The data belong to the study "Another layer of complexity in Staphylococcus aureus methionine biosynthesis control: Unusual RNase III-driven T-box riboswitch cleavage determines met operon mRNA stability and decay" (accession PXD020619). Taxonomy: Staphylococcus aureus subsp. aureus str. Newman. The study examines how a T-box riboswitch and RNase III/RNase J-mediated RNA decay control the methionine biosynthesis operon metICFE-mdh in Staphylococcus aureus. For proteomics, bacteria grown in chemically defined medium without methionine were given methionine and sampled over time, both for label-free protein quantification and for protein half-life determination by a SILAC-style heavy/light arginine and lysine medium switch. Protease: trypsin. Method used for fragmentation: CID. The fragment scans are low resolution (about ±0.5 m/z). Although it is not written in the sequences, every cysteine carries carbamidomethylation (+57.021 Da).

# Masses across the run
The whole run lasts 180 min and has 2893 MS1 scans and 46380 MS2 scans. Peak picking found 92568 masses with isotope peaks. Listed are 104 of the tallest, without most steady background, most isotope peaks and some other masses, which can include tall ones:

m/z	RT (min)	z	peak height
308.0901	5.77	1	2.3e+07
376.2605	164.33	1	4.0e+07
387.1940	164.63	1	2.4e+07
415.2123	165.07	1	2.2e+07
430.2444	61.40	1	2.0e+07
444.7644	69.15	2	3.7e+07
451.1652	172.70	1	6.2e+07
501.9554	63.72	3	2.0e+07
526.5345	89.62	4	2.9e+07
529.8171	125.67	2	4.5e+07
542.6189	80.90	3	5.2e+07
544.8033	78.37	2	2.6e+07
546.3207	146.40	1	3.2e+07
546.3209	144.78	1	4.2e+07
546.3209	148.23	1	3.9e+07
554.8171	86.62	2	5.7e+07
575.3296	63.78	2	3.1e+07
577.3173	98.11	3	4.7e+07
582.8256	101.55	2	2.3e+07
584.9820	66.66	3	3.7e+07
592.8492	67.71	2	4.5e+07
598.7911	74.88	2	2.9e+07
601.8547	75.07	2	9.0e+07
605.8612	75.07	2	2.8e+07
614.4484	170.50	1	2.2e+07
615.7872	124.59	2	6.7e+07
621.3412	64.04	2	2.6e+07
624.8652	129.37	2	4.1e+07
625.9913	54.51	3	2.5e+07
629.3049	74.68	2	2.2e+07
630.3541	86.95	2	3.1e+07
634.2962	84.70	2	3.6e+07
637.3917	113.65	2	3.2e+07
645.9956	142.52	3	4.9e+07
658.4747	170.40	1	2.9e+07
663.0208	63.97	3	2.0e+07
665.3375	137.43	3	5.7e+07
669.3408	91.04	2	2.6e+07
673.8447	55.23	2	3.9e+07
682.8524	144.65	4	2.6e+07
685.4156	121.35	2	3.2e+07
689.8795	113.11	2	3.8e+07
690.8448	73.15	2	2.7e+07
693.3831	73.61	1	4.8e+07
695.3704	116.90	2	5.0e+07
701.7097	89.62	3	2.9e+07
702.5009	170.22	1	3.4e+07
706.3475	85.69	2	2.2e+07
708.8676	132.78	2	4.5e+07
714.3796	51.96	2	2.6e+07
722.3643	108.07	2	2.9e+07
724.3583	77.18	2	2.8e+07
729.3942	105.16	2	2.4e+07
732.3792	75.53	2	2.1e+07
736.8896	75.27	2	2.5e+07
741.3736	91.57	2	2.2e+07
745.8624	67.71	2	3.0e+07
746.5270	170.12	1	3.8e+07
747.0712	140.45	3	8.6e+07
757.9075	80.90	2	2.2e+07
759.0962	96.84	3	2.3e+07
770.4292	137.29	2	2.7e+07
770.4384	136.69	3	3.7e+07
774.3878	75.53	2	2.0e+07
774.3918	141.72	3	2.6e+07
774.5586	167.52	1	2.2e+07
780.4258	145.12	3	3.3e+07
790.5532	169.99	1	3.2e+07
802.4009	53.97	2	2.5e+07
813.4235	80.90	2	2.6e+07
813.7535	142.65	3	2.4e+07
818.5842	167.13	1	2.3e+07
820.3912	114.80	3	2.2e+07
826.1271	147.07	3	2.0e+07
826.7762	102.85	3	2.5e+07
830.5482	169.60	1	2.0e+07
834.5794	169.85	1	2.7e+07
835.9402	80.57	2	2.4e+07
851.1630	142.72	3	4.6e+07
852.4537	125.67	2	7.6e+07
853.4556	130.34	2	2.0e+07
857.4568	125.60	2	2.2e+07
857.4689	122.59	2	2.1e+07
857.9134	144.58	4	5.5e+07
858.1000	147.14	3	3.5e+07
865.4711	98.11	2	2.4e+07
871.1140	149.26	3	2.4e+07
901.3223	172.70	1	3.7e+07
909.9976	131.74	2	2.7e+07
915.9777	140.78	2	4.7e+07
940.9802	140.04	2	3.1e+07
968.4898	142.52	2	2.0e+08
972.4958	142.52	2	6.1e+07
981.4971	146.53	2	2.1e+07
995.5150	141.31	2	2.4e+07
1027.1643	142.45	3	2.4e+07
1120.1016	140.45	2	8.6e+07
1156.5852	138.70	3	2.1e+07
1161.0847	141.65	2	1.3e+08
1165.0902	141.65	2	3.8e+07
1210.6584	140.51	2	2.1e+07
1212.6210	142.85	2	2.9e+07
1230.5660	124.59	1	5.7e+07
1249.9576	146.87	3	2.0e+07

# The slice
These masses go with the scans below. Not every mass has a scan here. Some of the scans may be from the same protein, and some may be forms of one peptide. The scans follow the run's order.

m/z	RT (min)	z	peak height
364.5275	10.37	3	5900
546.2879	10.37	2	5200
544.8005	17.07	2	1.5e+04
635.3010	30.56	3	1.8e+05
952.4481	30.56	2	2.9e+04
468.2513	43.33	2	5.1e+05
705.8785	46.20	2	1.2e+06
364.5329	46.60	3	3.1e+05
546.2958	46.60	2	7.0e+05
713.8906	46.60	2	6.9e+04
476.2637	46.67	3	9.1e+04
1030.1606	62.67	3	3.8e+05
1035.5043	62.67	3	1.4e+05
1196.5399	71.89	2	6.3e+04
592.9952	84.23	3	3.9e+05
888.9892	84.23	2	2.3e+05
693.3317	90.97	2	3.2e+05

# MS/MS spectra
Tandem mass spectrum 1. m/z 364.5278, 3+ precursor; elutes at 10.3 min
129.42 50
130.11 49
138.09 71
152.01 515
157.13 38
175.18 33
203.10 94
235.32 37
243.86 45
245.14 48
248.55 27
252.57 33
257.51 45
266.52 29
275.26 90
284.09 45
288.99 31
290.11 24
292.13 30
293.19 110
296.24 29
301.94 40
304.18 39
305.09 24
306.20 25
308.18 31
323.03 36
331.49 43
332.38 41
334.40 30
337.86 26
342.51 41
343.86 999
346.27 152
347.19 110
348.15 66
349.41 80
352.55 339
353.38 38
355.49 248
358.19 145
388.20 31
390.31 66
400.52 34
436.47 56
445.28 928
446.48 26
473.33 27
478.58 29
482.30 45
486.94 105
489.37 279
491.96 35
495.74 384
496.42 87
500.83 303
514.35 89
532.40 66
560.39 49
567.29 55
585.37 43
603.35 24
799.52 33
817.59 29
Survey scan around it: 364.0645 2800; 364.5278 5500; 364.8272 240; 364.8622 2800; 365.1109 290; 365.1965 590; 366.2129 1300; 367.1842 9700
Matched peaks: 275.26 [y2 +KK] | 390.31 [y3 +D] | 489.37 [y4 +V] | 560.39 [y5 +A] | 445.28 [y8^2 +NNT] | 495.74 [y9^2 +T] | 203.10 [b2 +TT] | 532.40 [b5 +NNT] | 603.35 [b6 +A] | 473.33 [b9^2 +VDK] | 130.11 [y1-NH3] | 486.94 [y9-H2O^2] | 514.35 [b5-H2O] | 293.19 [b6-H2O^2] | 175.18 [a2]
Candidate: TTNNTAVDKK
Conf.: 99%

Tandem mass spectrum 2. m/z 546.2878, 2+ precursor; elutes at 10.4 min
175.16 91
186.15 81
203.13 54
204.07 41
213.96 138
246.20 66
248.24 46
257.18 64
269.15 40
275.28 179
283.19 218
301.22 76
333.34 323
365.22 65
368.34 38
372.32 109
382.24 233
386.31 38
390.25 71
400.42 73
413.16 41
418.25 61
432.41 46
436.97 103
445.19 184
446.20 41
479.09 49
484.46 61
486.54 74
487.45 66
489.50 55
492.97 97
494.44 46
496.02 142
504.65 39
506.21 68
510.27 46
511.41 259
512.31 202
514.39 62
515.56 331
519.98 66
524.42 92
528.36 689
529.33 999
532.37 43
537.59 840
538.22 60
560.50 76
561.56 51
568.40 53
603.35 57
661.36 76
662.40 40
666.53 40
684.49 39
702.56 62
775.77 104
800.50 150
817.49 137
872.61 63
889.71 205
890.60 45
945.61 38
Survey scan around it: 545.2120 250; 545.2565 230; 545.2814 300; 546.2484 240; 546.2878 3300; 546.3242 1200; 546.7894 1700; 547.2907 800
Same neutral mass as scan 1, in a different charge state and at about the same time. The peaks in common include scan 1's b2, b5, b6, y2, y3, y4, y5 and y9^2.
Matched peaks: 275.28 [y2 +KK] | 390.25 [y3 +D] | 489.50 [y4 +V] | 560.50 [y5 +A] | 661.36 [y6 +T] | 775.77 [y7 +N] | 889.71 [y8 +N] | 496.02 [y9^2 +T] | 203.13 [b2 +TT] | 532.37 [b5 +NNT] | 603.35 [b6 +A] | 702.56 [b7 +V] | 817.49 [b8 +D] | 945.61 [b9 +K] | 372.32 [y3-H2O] | 872.61 [y8-NH3] | 413.16 [b4-H2O] | 514.39 [b5-H2O] | 684.49 [b7-H2O] | 800.50 [b8-NH3] | 175.16 [a2] | 537.59 [p-H2O^2] | 662.40 [y6 iso1] | 890.60 [y8 iso1]
Candidate: TTNNTAVDKK
Conf.: 99%

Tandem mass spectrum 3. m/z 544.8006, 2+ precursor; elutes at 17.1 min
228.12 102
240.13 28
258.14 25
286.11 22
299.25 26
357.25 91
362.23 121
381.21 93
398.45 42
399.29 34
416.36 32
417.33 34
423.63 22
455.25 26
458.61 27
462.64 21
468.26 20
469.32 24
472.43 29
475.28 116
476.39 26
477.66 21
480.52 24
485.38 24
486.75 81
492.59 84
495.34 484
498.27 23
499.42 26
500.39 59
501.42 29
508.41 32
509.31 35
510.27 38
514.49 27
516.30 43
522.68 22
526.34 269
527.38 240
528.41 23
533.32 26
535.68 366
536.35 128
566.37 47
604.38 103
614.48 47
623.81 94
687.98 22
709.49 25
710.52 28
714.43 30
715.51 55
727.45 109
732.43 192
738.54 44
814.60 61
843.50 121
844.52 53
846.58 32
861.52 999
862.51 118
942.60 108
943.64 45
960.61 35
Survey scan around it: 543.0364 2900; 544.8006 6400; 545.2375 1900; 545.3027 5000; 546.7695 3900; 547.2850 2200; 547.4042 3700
Matched peaks: 362.23 [y3 +SQK] | 475.28 [y4 +L] | 604.38 [y5 +E] | 732.43 [y6 +Q] | 861.52 [y7 +E] | 495.34 [y8^2 +K] | 228.12 [b2 +VK] | 357.25 [b3 +E] | 485.38 [b4 +Q] | 614.48 [b5 +E] | 727.45 [b6 +L] | 814.60 [b7 +S] | 942.60 [b8 +Q] | 258.14 [y2-NH3] | 714.43 [y6-H2O] | 843.50 [y7-H2O] | 468.26 [b4-NH3] | 709.49 [b6-H2O] | 535.68 [p-H2O^2] | 476.39 [y4 iso1] | 862.51 [y7 iso1] | 943.64 [b8 iso1]
Candidate: VKEQELSQK
Conf.: 99%

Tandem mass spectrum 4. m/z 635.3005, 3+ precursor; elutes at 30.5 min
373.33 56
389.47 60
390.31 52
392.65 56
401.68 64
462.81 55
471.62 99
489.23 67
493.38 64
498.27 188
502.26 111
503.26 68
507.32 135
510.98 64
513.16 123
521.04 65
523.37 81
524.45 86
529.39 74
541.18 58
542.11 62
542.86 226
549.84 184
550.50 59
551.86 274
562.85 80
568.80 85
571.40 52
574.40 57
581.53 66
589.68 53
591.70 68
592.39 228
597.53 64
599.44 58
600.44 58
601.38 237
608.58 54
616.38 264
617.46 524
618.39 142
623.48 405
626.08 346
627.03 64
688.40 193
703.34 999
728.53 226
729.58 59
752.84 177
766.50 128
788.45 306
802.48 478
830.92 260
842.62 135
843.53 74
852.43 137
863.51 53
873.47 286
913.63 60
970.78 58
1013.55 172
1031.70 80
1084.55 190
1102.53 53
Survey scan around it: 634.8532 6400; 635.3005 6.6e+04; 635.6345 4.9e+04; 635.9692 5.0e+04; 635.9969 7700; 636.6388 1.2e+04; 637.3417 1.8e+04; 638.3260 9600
Matched peaks: 373.33 [y3 +EPK] | 502.26 [y4 +E] | 616.38 [y5 +N] | 703.34 [y6 +S] | 802.48 [y7 +V] | 688.40 [y13^2] | 752.84 [y14^2 +E] | 788.45 [y15^2 +A] | 852.43 [y16^2 +Q] | 568.80 [y16^3] | 529.39 [b5] | 1102.53 [b11] | 551.86 [b11^2] | 601.38 [b12^2 +V] | 766.50 [b15^2 +SNE] | 830.92 [b16^2 +E] | 1084.55 [b11-H2O] | 542.86 [b11-H2O^2] | 507.32 [b10-H2O^2 or y10-H2O^2] | 592.39 [b12-H2O^2 or y17^3] | 873.47 [y8 or b8] | 1013.55 [b10-H2O or y10-H2O] | 1031.70 [y10 or b10]
Candidate: EAQAETDKSAAVSNEEPK
Conf.: 99%

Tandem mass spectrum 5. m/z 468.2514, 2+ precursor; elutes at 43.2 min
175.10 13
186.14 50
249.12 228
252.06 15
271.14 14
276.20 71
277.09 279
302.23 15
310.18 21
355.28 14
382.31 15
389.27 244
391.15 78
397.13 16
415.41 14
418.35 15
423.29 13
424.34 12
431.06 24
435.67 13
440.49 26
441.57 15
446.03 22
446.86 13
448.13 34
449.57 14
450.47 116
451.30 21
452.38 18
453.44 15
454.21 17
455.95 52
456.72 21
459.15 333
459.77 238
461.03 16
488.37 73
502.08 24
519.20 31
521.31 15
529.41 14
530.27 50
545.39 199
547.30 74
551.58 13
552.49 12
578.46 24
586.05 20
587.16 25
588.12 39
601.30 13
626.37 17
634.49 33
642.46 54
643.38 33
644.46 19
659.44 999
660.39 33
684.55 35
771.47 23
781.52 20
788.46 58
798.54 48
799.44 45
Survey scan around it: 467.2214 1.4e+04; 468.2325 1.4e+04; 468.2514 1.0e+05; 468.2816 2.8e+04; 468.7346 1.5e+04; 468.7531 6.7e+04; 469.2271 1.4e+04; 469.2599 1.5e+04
Matched peaks: 276.20 [y2 +TR] | 389.27 [y3 +I] | 488.37 [y4 +V] | 545.39 [y5 +G] | 659.44 [y6 +N] | 788.46 [y7 +E] | 277.09 [b2 +FE] | 391.15 [b3 +N] | 448.13 [b4 +G] | 547.30 [b5 +V] | 660.39 [b6 +I] | 771.47 [y7-NH3] | 530.27 [b5-NH3] | 249.12 [a2] | 459.15 [p-H2O^2]
Candidate: FENGVITR
Conf.: 99%

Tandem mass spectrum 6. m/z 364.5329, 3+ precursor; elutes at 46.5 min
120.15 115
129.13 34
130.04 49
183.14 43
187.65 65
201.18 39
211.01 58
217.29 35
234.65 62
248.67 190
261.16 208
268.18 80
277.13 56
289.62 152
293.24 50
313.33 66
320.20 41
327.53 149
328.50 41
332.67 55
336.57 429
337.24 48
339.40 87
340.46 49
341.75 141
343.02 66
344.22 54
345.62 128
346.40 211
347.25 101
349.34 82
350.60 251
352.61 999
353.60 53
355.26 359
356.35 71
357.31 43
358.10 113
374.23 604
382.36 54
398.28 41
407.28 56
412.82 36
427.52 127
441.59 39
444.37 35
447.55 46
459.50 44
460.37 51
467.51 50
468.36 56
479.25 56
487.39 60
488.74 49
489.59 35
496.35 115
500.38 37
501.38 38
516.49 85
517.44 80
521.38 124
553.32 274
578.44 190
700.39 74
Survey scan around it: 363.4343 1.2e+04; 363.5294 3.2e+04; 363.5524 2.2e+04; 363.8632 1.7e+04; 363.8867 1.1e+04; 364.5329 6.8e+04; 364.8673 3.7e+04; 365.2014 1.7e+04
Matched peaks: 261.16 [y2 +NK] | 374.23 [y3 +L] | 521.38 [y4 +F] | 578.44 [y5 +G] | 289.62 [y5^2] | 268.18 [b2-H2O] | 496.35 [b4-H2O] | 248.67 [b4-H2O^2] | 553.32 [b5-H2O] | 120.15 [F immonium]
Candidate: ERVEGFLNK
Conf.: 95%

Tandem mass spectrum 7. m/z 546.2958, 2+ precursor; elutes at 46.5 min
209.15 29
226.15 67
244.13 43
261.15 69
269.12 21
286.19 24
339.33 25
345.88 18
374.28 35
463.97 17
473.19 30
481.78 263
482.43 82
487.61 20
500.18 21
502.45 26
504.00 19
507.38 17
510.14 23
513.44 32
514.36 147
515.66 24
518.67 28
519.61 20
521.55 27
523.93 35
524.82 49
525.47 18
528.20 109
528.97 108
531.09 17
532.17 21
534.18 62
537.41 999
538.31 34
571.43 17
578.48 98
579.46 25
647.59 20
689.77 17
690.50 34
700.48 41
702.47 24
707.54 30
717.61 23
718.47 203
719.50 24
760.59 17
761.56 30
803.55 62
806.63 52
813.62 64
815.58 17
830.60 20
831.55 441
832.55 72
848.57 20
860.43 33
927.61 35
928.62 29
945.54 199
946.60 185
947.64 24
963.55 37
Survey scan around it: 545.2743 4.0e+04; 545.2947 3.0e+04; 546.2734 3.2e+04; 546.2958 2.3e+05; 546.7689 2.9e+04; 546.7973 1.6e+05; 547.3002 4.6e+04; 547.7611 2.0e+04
Same neutral mass as scan 6, at another charge and at about the same time. Recurring here: scan 6's y3, y4 and y5.
Matched peaks: 374.28 [y3 +LNK] | 521.55 [y4 +F] | 578.48 [y5 +G] | 707.54 [y6 +E] | 806.63 [y7 +V] | 481.78 [y8^2 +R] | 514.36 [b4] | 718.47 [b6 +GF] | 831.55 [b7 +L] | 945.54 [b8 +N] | 244.13 [y2-NH3] | 269.12 [b2-NH3] | 700.48 [b6-H2O] | 927.61 [b8-H2O] | 803.55 [a7] | 537.41 [p-H2O^2] | 579.46 [y5 iso1] | 719.50 [b6 iso1] | 832.55 [b7 iso1]
Candidate: ERVEGFLNK
Conf.: 99%

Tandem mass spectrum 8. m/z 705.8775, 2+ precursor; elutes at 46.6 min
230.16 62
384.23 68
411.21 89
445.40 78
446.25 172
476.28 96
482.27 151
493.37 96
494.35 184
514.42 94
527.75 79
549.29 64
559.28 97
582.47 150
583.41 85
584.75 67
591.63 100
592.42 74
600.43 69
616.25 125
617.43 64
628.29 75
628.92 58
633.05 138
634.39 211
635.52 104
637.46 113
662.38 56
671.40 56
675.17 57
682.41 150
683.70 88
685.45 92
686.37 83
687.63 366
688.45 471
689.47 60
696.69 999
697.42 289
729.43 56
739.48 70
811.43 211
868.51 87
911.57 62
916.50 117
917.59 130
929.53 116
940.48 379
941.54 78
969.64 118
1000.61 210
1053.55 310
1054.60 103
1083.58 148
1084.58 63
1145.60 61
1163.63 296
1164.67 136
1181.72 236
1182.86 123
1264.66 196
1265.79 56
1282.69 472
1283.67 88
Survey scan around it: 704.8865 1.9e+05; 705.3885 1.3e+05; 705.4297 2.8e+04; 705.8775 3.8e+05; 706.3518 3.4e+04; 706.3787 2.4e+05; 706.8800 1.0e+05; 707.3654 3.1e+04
Matched peaks: 411.21 [y3 +YTK] | 482.27 [y4 +A] | 682.41 [y6 +TV] | 811.43 [y7 +E] | 940.48 [y8 +E] | 1053.55 [y9 +L] | 527.75 [y9^2] | 1181.72 [y10 +Q] | 1282.69 [y11 +T] | 600.43 [b5] | 729.43 [b6 +E] | 929.53 [b8 +TV] | 1000.61 [b9 +A] | 1163.63 [b10 +Y] | 1264.66 [b11 +T] | 911.57 [b8-H2O] | 1145.60 [b10-H2O] | 633.05 [b11^2 or y11-H2O^2] | 696.69 [p-H2O^2] | 941.54 [y8 iso1] | 1054.60 [y9 iso1] | 1164.67 [b10 iso1] | 1182.86 [y10 iso1] | 1265.79 [b11 iso1] | 1283.67 [y11 iso1]
Candidate: KTQLEETVAYTK
Conf.: 99%

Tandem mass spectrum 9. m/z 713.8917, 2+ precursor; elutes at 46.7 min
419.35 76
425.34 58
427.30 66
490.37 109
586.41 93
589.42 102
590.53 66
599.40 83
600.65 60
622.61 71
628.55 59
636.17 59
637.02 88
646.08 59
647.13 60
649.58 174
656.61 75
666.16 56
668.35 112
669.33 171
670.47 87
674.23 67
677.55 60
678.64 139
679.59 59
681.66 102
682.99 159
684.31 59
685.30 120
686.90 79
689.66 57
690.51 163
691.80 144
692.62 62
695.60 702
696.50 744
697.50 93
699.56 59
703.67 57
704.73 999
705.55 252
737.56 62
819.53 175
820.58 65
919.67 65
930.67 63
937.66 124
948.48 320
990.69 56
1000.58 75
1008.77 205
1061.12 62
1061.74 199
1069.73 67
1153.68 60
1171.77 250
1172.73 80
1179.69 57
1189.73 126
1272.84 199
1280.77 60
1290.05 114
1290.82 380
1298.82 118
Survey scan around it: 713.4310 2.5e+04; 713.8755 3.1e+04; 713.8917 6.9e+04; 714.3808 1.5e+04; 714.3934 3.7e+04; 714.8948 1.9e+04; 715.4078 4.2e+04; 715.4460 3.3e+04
Matched peaks: 419.35 [y3 +YTK(+8)] | 490.37 [y4 +A] | 589.42 [y5 +V] | 690.51 [y6 +T] | 819.53 [y7 +E] | 948.48 [y8 +E] | 1061.74 [y9 +L] | 1189.73 [y10 +Q] | 1290.82 [y11 +T] | 646.08 [y11^2] | 737.56 [b6] | 937.66 [b8 +TV] | 1008.77 [b9 +A] | 1171.77 [b10 +Y] | 1272.84 [b11 +T] | 930.67 [y8-H2O] | 919.67 [b8-H2O] | 990.69 [b9-H2O] | 1153.68 [b10-H2O] | 586.41 [b10^2 or y10-H2O^2] | 637.02 [b11^2 or y11-H2O^2] | 704.73 [p-H2O^2]
Candidate: K(+8)TQLEETVAYTK(+8)
Conf.: 99%

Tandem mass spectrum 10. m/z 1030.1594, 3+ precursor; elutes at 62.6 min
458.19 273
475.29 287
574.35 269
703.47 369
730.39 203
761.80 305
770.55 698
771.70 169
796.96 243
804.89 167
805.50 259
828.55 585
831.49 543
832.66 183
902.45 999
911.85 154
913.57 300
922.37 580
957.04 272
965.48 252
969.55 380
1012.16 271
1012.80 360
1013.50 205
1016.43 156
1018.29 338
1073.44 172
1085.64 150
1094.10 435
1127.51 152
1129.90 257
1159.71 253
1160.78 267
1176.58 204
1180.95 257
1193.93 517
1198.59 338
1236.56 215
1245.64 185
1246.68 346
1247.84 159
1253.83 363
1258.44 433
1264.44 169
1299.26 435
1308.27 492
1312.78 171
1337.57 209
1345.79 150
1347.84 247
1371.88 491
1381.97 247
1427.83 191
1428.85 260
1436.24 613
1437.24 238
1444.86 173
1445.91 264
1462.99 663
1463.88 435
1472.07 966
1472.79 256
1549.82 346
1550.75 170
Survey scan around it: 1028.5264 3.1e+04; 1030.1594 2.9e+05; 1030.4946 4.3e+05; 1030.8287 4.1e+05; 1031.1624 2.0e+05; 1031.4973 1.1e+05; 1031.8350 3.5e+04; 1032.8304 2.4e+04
Matched peaks: 475.29 [y4] | 574.35 [y5 +V] | 703.47 [y6 +E] | 831.49 [y7 +Q] | 902.45 [y8 +A] | 1159.71 [y10 +QE] | 1246.68 [y11 +S] | 1347.84 [y12 +T] | 1549.82 [y14 +SD] | 1253.83 [y23^2] | 1345.79 [y25^2 +AI] | 969.55 [b9] | 1127.51 [b11 +AS] | 1198.59 [b12 +A] | 1312.78 [b13 +N] | 770.55 [b15^2 +NL] | 922.37 [b18^2 +SDT] | 965.48 [b19^2 +S] | 1094.10 [b21^2 +QE] | 1129.90 [b22^2 +A] | 1193.93 [b23^2 +Q] | 1258.44 [b24^2 +E] | 1371.88 [b26^2 +VQ] | 1436.24 [b27^2 +E] | 1472.07 [b28^2 +A] | 1013.50 [y9-H2O] | 832.66 [y7 iso1] | 1247.84 [y11 iso1] | 1550.75 [y14 iso1]
Candidate: AQQAAIKEEASANNLSDTSQEAQEVQEAK
Conf.: 99%

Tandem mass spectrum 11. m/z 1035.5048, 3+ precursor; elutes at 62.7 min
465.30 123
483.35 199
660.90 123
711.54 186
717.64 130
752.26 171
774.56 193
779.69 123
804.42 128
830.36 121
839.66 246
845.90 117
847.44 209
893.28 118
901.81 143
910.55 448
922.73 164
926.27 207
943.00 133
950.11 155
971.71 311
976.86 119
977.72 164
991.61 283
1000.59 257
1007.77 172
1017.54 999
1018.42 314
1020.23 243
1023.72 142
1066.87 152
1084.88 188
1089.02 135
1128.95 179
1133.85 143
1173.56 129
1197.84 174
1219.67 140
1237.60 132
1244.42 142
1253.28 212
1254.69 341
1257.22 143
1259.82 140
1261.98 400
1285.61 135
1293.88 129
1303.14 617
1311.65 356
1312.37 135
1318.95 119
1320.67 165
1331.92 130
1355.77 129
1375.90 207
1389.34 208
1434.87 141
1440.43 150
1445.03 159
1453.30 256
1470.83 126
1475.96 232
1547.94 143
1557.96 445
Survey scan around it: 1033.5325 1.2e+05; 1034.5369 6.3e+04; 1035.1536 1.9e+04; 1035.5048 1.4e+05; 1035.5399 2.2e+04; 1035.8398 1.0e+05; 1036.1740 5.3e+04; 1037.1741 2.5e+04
Matched peaks: 483.35 [y4] | 711.54 [y6 +EV] | 839.66 [y7 +Q] | 910.55 [y8 +A] | 1254.69 [y11 +SQE] | 1355.77 [y12 +T] | 1470.83 [y13 +D] | 1557.96 [y14 +S] | 779.69 [y14^2] | 893.28 [y16^2 +NL] | 950.11 [y17^2 +N] | 1261.98 [y23^2] | 1389.34 [y26^2 +AAI] | 1453.30 [y27^2 +Q] | 977.72 [b9] | 1320.67 [b13] | 660.90 [b13^2] | 1434.87 [b14 +N] | 1547.94 [b15 +L] | 774.56 [b15^2] | 926.27 [b18^2 +SDT] | 1133.85 [b22^2] | 1197.84 [b23^2 +Q] | 1311.65 [b25^2 +EV] | 1375.90 [b26^2 +Q] | 1440.43 [b27^2 +E] | 1475.96 [b28^2 +A] | 1020.23 [y19-H2O^2]
Candidate: AQQAAIK(+8)EEASANNLSDTSQEAQEVQEAK(+8)
Conf.: 99%

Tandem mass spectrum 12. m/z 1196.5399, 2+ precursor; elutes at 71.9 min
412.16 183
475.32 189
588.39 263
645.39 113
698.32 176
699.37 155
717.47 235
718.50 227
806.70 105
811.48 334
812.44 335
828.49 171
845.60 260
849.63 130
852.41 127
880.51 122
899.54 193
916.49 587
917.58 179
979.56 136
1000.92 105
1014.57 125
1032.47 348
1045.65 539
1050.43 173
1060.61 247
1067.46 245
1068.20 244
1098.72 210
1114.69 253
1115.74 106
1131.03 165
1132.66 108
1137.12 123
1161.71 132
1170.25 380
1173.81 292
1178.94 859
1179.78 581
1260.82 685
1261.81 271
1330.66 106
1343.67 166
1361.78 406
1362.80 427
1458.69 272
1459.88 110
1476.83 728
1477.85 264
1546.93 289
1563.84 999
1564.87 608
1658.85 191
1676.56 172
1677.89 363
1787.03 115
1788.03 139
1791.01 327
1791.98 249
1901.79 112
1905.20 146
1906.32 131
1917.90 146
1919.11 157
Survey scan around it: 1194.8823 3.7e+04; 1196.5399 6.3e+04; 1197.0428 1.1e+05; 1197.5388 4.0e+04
Matched peaks: 475.32 [y4] | 588.39 [y5 +I] | 717.47 [y6 +E] | 845.60 [y7 +Q] | 1045.65 [y9 +EA] | 1173.81 [y10 +Q] | 1260.82 [y11 +S] | 1361.78 [y12 +T] | 1476.83 [y13 +D] | 1563.84 [y14 +S] | 1791.01 [y16 +NL] | 1032.47 [y19^2 +SAN] | 916.49 [b9] | 1132.66 [b11 +DT] | 1917.90 [b18] | 828.49 [y7-NH3] | 979.56 [y18-H2O^2] | 698.32 [b7-H2O] | 811.48 [b8-H2O] | 812.44 [b8-NH3] | 1014.57 [b10-NH3] | 1114.69 [b11-H2O] | 1330.66 [b13-NH3] | 1458.69 [b14-H2O] | 1658.85 [b16-NH3] | 899.54 [b9-NH3 or y8-NH3] | 917.58 [b9 iso1] | 1115.74 [b11-H2O iso1] | 1261.81 [y11 iso1] | 1362.80 [y12 iso1] | 1459.88 [b14-H2O iso1] | 1477.85 [y13 iso1] | 1564.87 [y14 iso1] | 1791.98 [y16 iso1]
Candidate: EEASANNLSDTSQEAQEIQEAK
Conf.: 99%

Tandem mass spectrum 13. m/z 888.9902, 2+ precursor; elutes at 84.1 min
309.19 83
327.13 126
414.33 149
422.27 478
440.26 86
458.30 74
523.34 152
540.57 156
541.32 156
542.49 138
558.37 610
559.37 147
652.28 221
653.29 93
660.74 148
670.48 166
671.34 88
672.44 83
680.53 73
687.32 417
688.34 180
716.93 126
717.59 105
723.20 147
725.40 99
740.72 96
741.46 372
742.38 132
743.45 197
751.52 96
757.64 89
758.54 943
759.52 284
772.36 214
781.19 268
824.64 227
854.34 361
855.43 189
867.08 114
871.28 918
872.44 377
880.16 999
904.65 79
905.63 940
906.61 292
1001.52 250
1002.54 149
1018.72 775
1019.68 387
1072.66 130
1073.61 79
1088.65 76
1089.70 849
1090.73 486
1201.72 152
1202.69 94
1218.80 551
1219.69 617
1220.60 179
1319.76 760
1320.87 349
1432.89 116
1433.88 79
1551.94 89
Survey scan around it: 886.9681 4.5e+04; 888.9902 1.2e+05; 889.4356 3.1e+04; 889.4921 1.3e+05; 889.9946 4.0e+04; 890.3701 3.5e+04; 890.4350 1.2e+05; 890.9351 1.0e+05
Matched peaks: 422.27 [y4] | 558.37 [y5 +K(+8)] | 687.32 [y6 +E] | 758.54 [y7 +A] | 905.63 [y8 +F] | 1018.72 [y9 +L] | 1089.70 [y10 +A] | 1218.80 [y11 +E] | 1319.76 [y12 +T] | 660.74 [y12^2] | 1432.89 [y13 +L] | 716.93 [y13^2] | 781.19 [y14^2 +Q] | 824.64 [y15^2 +S] | 458.30 [b4] | 1219.69 [b11] | 1551.94 [b14 +K(+8)PV] | 540.57 [y5-H2O] | 327.13 [b3-H2O] | 440.26 [b4-H2O] | 741.46 [b7-H2O] | 1001.52 [b9-H2O] | 670.48 [b6-H2O or y6-NH3] | 1072.66 [b10-H2O or y10-NH3] | 1201.72 [b11-H2O or y11-NH3] | 880.16 [p-H2O^2] | 906.61 [y8 iso1] | 1019.68 [y9 iso1] | 1090.73 [y10 iso1] | 1220.60 [b11 iso1] | 1320.87 [y12 iso1] | 1433.88 [y13 iso1]
Candidate: ESQLTEALFAEK(+8)PVAK(+8)
Conf.: 99%

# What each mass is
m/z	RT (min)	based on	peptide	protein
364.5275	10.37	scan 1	TTNNTAVDKK	Uncharacterized protein (A0A0H3KH29)
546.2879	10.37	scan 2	TTNNTAVDKK	Uncharacterized protein (A0A0H3KH29)
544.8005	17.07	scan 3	VKEQELSQK	Uncharacterized protein (A0A0H3KH29)
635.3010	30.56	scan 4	EAQAETDKSAAVSNEEPK	Uncharacterized protein (A0A0H3KH29)
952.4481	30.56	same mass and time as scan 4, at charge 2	EAQAETDKSAAVSNEEPK	Uncharacterized protein (A0A0H3KH29)
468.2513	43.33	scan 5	FENGVITR	Uncharacterized protein (A0A0H3KH29)
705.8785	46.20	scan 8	KTQLEETVAYTK	Uncharacterized protein (A0A0H3KH29)
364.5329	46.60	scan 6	ERVEGFLNK	Uncharacterized protein (A0A0H3KH29)
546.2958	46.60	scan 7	ERVEGFLNK	Uncharacterized protein (A0A0H3KH29)
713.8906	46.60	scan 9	K(+8)TQLEETVAYTK(+8)	Uncharacterized protein (A0A0H3KH29)
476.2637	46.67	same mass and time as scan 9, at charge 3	K(+8)TQLEETVAYTK(+8)	Uncharacterized protein (A0A0H3KH29)
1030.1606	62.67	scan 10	AQQAAIKEEASANNLSDTSQEAQEVQEAK	Uncharacterized protein (A0A0H3KH29)
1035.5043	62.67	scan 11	AQQAAIK(+8)EEASANNLSDTSQEAQEVQEAK(+8)	Uncharacterized protein (A0A0H3KH29)
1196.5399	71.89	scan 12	EEASANNLSDTSQEAQEIQEAK	Uncharacterized protein (A0A0H3KH29)
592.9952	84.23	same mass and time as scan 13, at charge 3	ESQLTEALFAEK(+8)PVAK(+8)	Uncharacterized protein (A0A0H3KH29)
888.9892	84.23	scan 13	ESQLTEALFAEK(+8)PVAK(+8)	Uncharacterized protein (A0A0H3KH29)
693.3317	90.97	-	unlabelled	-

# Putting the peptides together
- Scans 1, 2, 3, 4, 5, 6, 7, 8, 9, 10, 11, 12 and 13: 9 peptides of Uncharacterized protein (NWMN_1631, A0A0H3KH29). These scans cover residues 59-67, 72-92, 109-130, 185-202, 208-236, 339-354, 391-398 and 404-413 of its 505 residues.